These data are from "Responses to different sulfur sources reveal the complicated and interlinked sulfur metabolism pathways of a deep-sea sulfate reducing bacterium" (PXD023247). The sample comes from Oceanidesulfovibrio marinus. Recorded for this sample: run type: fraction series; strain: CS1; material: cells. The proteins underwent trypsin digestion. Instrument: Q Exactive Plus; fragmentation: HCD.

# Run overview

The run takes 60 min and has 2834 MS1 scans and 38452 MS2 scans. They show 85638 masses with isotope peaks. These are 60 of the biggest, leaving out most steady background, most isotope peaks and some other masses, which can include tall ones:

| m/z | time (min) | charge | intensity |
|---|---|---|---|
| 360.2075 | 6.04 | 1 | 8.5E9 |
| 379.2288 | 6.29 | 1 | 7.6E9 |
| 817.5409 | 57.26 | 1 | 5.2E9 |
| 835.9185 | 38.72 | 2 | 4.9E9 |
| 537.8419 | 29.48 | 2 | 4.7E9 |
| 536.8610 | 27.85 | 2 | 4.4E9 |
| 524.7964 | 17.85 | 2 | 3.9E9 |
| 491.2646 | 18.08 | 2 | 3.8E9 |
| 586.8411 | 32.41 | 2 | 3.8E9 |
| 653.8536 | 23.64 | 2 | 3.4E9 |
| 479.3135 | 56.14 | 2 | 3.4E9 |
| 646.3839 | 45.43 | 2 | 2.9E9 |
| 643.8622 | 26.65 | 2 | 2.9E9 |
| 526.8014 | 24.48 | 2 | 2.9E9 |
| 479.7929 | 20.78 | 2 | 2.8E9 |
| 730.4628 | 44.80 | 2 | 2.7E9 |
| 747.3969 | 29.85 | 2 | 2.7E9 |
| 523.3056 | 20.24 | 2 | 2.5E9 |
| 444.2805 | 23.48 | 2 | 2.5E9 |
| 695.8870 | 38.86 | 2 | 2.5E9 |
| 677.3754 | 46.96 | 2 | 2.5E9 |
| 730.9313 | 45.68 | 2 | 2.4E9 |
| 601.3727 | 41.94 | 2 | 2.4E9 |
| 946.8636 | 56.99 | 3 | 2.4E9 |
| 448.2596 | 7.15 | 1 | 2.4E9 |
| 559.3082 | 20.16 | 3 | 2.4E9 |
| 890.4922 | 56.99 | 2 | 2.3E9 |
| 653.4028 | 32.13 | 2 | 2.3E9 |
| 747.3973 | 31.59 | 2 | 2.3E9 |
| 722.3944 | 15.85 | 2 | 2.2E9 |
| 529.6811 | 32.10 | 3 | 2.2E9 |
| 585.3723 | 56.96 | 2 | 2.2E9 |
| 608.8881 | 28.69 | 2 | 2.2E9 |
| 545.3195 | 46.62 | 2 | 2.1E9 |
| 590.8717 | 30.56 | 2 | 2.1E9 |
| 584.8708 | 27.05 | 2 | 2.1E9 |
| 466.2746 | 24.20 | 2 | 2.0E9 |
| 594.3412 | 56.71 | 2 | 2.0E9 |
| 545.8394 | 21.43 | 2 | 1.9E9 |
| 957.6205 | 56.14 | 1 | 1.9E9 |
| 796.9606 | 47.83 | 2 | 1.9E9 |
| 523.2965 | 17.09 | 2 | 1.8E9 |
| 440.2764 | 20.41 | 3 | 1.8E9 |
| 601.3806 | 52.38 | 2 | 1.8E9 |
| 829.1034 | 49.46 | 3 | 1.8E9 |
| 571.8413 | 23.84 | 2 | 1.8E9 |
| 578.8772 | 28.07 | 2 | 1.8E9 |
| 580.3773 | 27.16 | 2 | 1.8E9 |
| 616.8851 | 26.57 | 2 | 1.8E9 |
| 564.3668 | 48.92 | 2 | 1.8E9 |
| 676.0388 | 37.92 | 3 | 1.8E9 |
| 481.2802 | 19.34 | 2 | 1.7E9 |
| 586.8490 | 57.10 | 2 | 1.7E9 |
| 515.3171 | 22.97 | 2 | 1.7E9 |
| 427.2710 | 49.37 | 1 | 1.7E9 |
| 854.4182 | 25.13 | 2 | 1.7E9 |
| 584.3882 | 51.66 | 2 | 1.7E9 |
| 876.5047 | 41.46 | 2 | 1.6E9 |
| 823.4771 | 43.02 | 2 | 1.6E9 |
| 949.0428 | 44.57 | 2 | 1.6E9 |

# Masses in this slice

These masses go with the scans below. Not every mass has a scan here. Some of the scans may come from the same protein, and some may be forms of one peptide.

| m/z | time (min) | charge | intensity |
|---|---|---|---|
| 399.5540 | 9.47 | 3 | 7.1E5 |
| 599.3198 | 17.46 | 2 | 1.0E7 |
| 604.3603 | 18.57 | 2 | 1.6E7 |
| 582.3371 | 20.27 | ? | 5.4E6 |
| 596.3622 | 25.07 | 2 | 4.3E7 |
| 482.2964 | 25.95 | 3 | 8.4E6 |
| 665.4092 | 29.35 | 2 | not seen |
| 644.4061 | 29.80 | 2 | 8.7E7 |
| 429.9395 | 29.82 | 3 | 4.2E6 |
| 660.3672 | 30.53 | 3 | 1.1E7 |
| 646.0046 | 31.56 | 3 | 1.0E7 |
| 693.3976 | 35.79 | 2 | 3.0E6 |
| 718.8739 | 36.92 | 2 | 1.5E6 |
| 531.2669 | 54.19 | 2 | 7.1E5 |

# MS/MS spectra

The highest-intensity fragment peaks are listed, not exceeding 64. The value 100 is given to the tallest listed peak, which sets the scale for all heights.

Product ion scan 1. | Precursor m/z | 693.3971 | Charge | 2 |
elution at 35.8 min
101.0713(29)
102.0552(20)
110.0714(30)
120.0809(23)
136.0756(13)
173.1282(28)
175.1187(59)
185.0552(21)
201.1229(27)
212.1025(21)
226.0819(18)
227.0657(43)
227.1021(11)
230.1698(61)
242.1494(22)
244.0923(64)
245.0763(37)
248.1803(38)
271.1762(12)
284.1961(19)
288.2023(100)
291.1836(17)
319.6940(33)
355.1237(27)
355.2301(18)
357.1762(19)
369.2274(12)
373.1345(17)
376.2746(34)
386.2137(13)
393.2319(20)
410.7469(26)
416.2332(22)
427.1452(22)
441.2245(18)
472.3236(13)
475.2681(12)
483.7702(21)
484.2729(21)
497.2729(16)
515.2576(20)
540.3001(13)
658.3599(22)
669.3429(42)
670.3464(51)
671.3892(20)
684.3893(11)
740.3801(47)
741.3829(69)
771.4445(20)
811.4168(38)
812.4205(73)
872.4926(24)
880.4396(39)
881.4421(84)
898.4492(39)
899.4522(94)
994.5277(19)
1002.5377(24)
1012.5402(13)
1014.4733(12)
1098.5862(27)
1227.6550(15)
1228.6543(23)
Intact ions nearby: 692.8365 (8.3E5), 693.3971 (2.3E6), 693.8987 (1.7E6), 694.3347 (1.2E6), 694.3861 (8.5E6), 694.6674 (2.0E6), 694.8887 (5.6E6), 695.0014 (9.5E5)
Peak labels: 175.1187 -> y1+, 288.2023 -> y2+, 416.2332 -> b2+, 658.3599 -> b4+, 771.4445 -> b5+, 872.4926 -> b6+, 1098.5862 -> b8+, 271.1762 -> y2-NH3+, 497.2729 -> y4-NH3+, 684.3893 -> p-H2O++, 102.0552 -> immonium E, 230.1698 -> whole tag
Proposed peptide: [TMT6plex]-GEIEITPELR [very high, 99%]
Source protein: beta-lactamase (DQK91_09490, A0A6P1ZGJ2)

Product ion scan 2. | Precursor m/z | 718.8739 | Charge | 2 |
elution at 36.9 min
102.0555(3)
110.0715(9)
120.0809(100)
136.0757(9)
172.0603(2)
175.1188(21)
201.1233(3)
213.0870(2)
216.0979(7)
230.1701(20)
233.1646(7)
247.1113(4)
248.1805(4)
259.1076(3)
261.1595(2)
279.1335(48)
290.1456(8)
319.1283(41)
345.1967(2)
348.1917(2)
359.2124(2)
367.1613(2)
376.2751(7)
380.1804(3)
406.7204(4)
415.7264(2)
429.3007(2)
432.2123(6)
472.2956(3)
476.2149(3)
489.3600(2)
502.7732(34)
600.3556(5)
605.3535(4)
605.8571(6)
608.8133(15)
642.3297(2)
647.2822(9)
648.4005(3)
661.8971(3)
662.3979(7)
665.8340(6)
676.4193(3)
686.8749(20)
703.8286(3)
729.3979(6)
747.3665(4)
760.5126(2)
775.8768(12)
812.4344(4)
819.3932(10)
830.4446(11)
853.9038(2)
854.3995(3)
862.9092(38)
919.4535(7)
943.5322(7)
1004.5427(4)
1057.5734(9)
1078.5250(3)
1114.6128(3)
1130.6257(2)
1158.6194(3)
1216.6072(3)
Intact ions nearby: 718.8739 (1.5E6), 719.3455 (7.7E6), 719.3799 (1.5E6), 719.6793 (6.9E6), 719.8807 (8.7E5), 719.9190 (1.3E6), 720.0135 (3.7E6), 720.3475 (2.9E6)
Peak labels: 279.1335 -> y2+, 380.1804 -> y3+, 359.2124 -> b1+, 472.2956 -> b2+, 600.3556 -> b3+, 729.3979 -> b4+, 830.4446 -> b5+, 943.5322 -> b6+, 1057.5734 -> b7+, 1158.6194 -> b8+, 476.2149 -> y4-H2O+, 819.3932 -> y7-H2O+, 812.4344 -> b5-H2O+, 1130.6257 -> a8+, 102.0555 -> immonium E, 136.0757 -> immonium Y, 230.1701 -> whole tag
Proposed peptide: [TMT6plex]-ELQETLNTPY [high, 90%]
Source protein: Glycerol-3-phosphate dehydrogenase [NAD(P)+] (gpsA, A0ABX6NHU0)

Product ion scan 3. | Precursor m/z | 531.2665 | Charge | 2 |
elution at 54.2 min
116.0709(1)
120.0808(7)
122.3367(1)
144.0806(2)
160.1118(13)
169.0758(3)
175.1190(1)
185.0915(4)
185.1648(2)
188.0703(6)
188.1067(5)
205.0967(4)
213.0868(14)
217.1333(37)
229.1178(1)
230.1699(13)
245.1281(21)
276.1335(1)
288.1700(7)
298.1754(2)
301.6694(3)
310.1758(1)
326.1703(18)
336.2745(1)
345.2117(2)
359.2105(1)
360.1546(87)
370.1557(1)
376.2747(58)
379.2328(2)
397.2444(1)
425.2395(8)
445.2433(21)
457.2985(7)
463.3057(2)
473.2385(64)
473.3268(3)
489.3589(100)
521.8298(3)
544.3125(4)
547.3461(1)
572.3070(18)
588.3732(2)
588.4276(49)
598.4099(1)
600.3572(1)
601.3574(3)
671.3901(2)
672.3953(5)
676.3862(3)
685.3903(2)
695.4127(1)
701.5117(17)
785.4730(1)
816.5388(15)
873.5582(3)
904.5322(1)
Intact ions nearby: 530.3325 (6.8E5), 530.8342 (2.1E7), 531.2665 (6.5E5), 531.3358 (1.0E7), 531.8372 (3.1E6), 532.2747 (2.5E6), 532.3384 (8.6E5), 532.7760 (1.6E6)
Peak labels: nothing assigned
Proposed peptide: no reliable match

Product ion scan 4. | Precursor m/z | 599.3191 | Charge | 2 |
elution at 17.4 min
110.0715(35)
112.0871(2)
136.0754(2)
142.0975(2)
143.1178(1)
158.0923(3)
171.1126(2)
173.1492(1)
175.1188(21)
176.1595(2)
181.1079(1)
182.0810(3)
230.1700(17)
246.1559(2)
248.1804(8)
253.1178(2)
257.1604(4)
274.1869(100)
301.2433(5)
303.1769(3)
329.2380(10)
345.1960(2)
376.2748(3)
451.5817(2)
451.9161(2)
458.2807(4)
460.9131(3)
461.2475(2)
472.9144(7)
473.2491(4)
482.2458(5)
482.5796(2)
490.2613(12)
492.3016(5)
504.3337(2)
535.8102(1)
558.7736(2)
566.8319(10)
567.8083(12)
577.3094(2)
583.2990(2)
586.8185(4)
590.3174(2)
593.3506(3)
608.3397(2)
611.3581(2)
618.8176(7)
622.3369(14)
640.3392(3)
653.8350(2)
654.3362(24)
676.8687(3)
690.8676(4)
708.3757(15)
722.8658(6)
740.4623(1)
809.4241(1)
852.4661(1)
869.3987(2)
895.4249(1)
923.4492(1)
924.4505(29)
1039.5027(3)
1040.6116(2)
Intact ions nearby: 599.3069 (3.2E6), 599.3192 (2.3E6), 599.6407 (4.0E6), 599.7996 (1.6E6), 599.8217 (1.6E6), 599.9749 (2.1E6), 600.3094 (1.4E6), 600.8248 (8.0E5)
Peak labels: 175.1188 -> y1+, 274.1869 -> y2+, 490.2613 -> y4+, 869.3987 -> y7+, 329.2380 -> b1+, 492.3016 -> b2+, 593.3506 -> b3+, 708.3757 -> b4+, 809.4241 -> b5+, 924.4505 -> b6+, 158.0923 -> y1-NH3+, 257.1604 -> y2-NH3+, 301.2433 -> a1+, 590.3174 -> p-H2O++, 112.0871 -> immonium R-NH3, 136.0754 -> immonium Y, 230.1700 -> whole tag
Proposed peptide: [TMT6plex]-VYTN[Deamidated]TDVR [very high, 99%]
Source protein: Glycerol-3-phosphate dehydrogenase [NAD(P)+] (gpsA, A0ABX6NHU0)

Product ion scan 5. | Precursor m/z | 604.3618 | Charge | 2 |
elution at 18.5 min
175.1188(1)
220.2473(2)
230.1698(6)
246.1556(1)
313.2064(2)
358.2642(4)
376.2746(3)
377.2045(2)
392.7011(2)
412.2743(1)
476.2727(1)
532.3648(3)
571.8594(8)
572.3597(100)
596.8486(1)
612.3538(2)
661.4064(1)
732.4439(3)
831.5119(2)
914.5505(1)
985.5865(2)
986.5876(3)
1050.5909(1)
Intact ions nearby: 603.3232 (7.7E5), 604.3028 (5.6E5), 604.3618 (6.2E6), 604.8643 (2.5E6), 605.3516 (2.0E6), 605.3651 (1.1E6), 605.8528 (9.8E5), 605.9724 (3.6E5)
Peak labels: 376.2746 -> y1+, 532.3648 -> y3+, 661.4064 -> y4+, 732.4439 -> y5+, 831.5119 -> y6+, 377.2045 -> b1+, 476.2727 -> b2+, 358.2642 -> y1-H2O+, 412.2743 -> b2-CH4SO+, 612.3538 -> b4-CH4SO+, 572.3597 -> p-CH4SO++, 230.1698 -> whole tag
Proposed peptide: [TMT6plex]-M[Oxidation]VAEGVK[TMT6plex] [high, 90%]
Source protein: Glycerol-3-phosphate dehydrogenase [NAD(P)+] (gpsA, A0ABX6NHU0)

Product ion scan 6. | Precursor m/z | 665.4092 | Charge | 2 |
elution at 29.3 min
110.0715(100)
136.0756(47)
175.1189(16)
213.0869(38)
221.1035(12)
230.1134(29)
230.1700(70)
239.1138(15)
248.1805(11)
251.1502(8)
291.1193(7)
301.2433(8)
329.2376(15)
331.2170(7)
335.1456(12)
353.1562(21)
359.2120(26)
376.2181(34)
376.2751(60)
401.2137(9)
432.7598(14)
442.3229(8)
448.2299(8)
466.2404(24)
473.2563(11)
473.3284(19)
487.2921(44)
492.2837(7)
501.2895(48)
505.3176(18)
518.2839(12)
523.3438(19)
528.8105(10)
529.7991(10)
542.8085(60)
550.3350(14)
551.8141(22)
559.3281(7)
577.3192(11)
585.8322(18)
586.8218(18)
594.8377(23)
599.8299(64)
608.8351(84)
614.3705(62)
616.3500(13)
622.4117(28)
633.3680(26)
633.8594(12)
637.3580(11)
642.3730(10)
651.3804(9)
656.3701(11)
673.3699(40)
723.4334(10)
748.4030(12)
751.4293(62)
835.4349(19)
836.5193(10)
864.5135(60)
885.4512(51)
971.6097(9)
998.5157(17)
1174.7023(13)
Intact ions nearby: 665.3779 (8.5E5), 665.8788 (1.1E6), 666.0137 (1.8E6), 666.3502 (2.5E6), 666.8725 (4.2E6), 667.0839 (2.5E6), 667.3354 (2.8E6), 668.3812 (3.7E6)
Peak labels: 376.2751 -> y1+, 473.3284 -> y2+, 473.2563 -> b2+, 673.3699 -> b4+, 230.1700 -> whole tag
Proposed peptide: [TMT6plex]-QDLSIAPK[TMT6plex] [very low, 30%]
Source protein: Glycosyltransferase (E8L03_01190, A0ABX6NAK2), if the peptide is right
Probable second peptide in the scan: [TMT6plex]-ELSNPDIYSDQEK[TMT6plex], charge 3, m/z 666.01; its peaks: 505.3176 -> y2+, 559.3281 -> b3+, 748.4030 -> y4+, 835.4349 -> y5+, 885.4512 -> b6+

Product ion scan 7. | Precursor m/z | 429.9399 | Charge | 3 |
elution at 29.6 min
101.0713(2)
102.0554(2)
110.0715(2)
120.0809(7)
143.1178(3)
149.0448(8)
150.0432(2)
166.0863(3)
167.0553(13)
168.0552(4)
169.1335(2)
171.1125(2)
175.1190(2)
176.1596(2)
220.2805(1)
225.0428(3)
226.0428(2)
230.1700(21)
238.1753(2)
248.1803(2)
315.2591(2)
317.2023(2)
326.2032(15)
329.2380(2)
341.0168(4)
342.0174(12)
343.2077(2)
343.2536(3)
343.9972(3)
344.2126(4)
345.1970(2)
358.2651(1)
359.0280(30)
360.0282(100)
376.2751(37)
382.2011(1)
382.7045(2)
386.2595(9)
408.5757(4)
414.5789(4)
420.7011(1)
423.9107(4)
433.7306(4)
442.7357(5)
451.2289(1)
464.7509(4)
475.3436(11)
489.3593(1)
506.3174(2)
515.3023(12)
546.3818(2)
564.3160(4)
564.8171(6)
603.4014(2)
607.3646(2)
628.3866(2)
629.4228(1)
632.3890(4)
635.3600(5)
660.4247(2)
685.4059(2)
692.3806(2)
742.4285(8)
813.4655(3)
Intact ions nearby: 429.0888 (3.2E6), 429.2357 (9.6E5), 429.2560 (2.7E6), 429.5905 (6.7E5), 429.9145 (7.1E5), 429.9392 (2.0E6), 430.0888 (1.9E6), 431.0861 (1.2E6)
Peak labels: 376.2751 -> y1+, 475.3436 -> y2+, 238.1753 -> y2++, 546.3818 -> y3+, 603.4014 -> y4+, 660.4247 -> y5+, 386.2595 -> b2+, 515.3023 -> b3+, 628.3866 -> b4+, 685.4059 -> b5+, 742.4285 -> b6+, 813.4655 -> b7+, 358.2651 -> a2+, 102.0554 -> immonium E, 230.1700 -> whole tag
Proposed peptide: [TMT6plex]-GVELGGAVK[TMT6plex] [very high, 99%]
Source protein: Glycerol-3-phosphate dehydrogenase [NAD(P)+] (gpsA, A0ABX6NHU0)

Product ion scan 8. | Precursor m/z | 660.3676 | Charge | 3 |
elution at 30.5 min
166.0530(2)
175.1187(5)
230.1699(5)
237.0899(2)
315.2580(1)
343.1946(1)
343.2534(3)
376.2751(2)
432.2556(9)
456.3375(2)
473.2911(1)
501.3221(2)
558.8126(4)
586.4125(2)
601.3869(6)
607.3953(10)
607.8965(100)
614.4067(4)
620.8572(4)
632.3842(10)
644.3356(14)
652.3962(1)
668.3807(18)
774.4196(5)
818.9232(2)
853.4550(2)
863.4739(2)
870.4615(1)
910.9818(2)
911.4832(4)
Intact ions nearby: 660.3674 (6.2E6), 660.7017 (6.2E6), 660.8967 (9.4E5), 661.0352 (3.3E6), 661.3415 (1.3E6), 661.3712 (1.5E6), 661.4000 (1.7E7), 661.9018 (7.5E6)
Peak labels: 175.1187 -> y1+, 432.2556 -> y4+, 644.3356 -> y6+, 558.8126 -> y8++, 818.9232 -> y12++, 343.2534 -> b1+, 456.3375 -> b2+, 863.4739 -> b5+, 668.3807 -> b7++, 774.4196 -> b9++, 853.4550 -> b11++, 601.3869 -> b3-H2O+, 315.2580 -> a1+, 230.1699 -> whole tag
Proposed peptide: [TMT6plex]-ILYEDK[TMT6plex]DPDSAVR [very high, 99%]
Source protein: Glycerol-3-phosphate dehydrogenase [NAD(P)+] (gpsA, A0ABX6NHU0)

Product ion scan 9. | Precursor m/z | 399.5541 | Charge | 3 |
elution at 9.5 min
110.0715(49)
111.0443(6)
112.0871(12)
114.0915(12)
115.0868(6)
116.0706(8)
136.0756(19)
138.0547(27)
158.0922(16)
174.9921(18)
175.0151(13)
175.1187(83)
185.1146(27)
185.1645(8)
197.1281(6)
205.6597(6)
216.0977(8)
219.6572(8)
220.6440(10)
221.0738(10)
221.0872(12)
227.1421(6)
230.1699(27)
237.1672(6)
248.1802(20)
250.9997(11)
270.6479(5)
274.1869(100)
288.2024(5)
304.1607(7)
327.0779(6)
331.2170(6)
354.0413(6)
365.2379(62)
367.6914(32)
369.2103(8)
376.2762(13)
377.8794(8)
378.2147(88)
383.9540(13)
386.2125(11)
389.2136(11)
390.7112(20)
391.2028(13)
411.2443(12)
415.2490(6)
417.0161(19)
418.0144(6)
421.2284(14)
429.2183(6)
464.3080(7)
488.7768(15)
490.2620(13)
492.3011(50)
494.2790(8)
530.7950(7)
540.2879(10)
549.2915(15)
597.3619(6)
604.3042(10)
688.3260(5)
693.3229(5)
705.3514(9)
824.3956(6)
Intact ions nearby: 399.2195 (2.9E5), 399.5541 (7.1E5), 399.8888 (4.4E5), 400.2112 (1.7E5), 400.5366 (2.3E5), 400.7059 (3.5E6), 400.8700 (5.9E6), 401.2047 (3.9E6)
Relative to scan 4, this peptide measures about 0.98 Da lighter. Recurring here: scan 4's b2+, y1+, y2+ and y4+.
Peak labels: 175.1187 -> y1+, 274.1869 -> y2+, 389.2136 -> y3+, 490.2620 -> y4+, 604.3042 -> y5+, 705.3514 -> y6+, 492.3011 -> b2+, 158.0922 -> y1-NH3+, 688.3260 -> y6-NH3+, 464.3080 -> a2+, 112.0871 -> immonium R-NH3, 136.0756 -> immonium Y, 230.1699 -> whole tag
Proposed peptide: [TMT6plex]-VYTNTDVR [very high, 99%]
Source protein: Glycerol-3-phosphate dehydrogenase [NAD(P)+] (gpsA, A0ABX6NHU0)

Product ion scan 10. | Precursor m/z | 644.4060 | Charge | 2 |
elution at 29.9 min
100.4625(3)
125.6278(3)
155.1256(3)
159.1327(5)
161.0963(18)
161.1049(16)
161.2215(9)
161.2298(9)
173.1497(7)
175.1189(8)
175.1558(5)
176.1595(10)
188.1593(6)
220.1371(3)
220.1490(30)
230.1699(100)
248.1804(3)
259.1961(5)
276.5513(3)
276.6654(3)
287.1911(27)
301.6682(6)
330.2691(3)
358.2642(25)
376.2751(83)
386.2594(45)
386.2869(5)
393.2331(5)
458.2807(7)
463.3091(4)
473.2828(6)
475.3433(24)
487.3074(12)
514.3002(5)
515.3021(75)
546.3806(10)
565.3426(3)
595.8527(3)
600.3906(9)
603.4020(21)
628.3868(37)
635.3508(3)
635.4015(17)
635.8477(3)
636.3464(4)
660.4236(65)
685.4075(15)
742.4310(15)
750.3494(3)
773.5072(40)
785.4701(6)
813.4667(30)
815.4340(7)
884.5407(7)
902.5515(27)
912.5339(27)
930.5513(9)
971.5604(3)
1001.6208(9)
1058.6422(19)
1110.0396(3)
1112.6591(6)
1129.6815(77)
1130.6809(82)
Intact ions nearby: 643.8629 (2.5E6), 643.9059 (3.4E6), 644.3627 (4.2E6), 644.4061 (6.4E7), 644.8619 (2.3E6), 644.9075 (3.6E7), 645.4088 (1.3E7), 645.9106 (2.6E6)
The same neutral mass as scan 7, at another charge and at about the same time. Recurring here: scan 7's b5+, b6+, b7+, y1+, y2+, y3+, y4+ and y5+.
Peak labels: 376.2751 -> y1+, 475.3433 -> y2+, 546.3806 -> y3+, 603.4020 -> y4+, 660.4236 -> y5+, 773.5072 -> y6+, 902.5515 -> y7+, 1001.6208 -> y8+, 287.1911 -> b1+, 386.2594 -> b2+, 515.3021 -> b3+, 628.3868 -> b4+, 685.4075 -> b5+, 742.4310 -> b6+, 813.4667 -> b7+, 912.5339 -> b8+, 884.5407 -> y7-H2O+, 259.1961 -> a1+, 358.2642 -> a2+, 487.3074 -> a3+, 600.3906 -> a4+, 785.4701 -> a7+, 635.4015 -> p-H2O++, 230.1699 -> whole tag
Proposed peptide: [TMT6plex]-GVELGGAVK[TMT6plex] [very high, 99%]
Source protein: Glycerol-3-phosphate dehydrogenase [NAD(P)+] (gpsA, A0ABX6NHU0)

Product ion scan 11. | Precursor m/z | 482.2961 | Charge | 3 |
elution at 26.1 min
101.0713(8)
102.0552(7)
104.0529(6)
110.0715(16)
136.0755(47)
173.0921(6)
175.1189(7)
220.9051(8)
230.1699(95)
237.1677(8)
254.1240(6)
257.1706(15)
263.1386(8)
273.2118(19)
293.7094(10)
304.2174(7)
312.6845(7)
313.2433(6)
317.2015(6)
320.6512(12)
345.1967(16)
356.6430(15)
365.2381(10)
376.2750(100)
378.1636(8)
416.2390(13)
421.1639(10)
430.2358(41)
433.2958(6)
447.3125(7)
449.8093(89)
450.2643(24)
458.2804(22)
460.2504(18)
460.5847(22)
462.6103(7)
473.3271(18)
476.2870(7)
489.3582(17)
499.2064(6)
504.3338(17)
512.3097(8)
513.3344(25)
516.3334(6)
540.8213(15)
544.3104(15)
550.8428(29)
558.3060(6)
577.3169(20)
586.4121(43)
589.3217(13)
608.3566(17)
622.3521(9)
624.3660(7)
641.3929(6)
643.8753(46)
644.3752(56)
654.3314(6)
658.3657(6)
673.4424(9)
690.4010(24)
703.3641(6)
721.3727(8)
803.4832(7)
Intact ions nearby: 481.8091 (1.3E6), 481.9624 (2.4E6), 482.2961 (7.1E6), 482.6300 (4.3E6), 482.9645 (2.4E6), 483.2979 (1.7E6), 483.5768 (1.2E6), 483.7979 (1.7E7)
Peak labels: 376.2750 -> y1+, 489.3582 -> y2+, 586.4121 -> y3+, 293.7094 -> y3++, 550.8428 -> y7++, 345.1967 -> b1+, 458.2804 -> b2+, 589.3217 -> b3+, 703.3641 -> b4+, 430.2358 -> b5++, 317.2015 -> a1+, 476.2870 -> p-H2O+++, 104.0529 -> immonium M, 230.1699 -> whole tag
Proposed peptide: [TMT6plex]-DLMNRPLK[TMT6plex] [very high, 99%]
Source protein: Glycerol-3-phosphate dehydrogenase [NAD(P)+] (gpsA, A0ABX6NHU0)

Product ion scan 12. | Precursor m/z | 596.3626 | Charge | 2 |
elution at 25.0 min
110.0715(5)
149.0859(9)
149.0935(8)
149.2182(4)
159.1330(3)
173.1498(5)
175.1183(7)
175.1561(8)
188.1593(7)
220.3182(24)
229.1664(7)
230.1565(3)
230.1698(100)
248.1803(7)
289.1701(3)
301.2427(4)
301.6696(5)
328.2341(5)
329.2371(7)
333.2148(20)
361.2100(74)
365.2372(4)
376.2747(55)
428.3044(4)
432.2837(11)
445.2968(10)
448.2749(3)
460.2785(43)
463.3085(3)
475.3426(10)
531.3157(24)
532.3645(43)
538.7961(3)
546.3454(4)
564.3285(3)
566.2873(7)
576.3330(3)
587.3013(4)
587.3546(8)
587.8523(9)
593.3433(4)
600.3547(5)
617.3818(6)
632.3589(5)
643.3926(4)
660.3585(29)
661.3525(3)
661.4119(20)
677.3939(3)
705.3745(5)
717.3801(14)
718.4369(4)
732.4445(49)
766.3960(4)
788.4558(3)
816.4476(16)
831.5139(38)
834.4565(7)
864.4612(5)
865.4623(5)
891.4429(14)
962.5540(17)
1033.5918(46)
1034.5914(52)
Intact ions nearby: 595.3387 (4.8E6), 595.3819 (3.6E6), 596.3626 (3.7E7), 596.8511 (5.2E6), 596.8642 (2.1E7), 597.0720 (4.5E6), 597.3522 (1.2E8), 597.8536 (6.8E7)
Compared with scan 5, this peptide measures about 16.00 Da lighter. The peaks in common include scan 5's y1+, y3+, y4+, y5+ and y6+. Moved by the same mass: scan 5's b1+ to 361.2100, b2+ to 460.2785.
Peak labels: 376.2747 -> y1+, 475.3426 -> y2+, 532.3645 -> y3+, 661.4119 -> y4+, 732.4445 -> y5+, 831.5139 -> y6+, 361.2100 -> b1+, 460.2785 -> b2+, 531.3157 -> b3+, 660.3585 -> b4+, 717.3801 -> b5+, 816.4476 -> b6+, 643.3926 -> y4-H2O+, 333.2148 -> a1+, 432.2837 -> a2+, 632.3589 -> a4+, 788.4558 -> a6+, 587.3546 -> p-H2O++, 587.8523 -> p-NH3++, 230.1698 -> whole tag
Proposed peptide: [TMT6plex]-MVAEGVK[TMT6plex] [very high, 99%]
Source protein: Glycerol-3-phosphate dehydrogenase [NAD(P)+] (gpsA, A0ABX6NHU0)

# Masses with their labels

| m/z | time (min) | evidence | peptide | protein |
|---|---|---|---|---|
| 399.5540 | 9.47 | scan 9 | [TMT6plex]-VYTNTDVR | gpsA |
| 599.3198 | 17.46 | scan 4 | [TMT6plex]-VYTN[Deamidated]TDVR | gpsA |
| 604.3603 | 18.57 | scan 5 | [TMT6plex]-M[Oxidation]VAEGVK[TMT6plex] | gpsA |
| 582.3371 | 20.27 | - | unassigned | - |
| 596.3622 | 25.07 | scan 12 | [TMT6plex]-MVAEGVK[TMT6plex] | gpsA |
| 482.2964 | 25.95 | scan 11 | [TMT6plex]-DLMNRPLK[TMT6plex] | gpsA |
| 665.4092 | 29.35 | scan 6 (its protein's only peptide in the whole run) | [TMT6plex]-QDLSIAPK[TMT6plex] (only a guess) | Glycosyltransferase (A0ABX6NAK2), if the peptide is right (rests on one peptide) |
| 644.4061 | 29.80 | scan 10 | [TMT6plex]-GVELGGAVK[TMT6plex] | gpsA |
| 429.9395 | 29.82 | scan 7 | [TMT6plex]-GVELGGAVK[TMT6plex] | gpsA |
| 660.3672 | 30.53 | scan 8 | [TMT6plex]-ILYEDK[TMT6plex]DPDSAVR | gpsA |
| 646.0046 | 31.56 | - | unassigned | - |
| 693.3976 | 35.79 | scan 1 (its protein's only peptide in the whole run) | [TMT6plex]-GEIEITPELR | beta-lactamase (A0A6P1ZGJ2) (rests on one peptide) |
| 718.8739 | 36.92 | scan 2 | [TMT6plex]-ELQETLNTPY | gpsA |
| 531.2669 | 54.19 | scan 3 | unassigned | - |

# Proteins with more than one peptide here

- Scans 2, 4, 5, 7, 8, 9, 10, 11 and 12: 6 peptides of Glycerol-3-phosphate dehydrogenase [NAD(P)+] (gpsA, A0ABX6NHU0). These scans cover residues 162-171, 174-190, 277-283 and 308-328 of its 330 residues.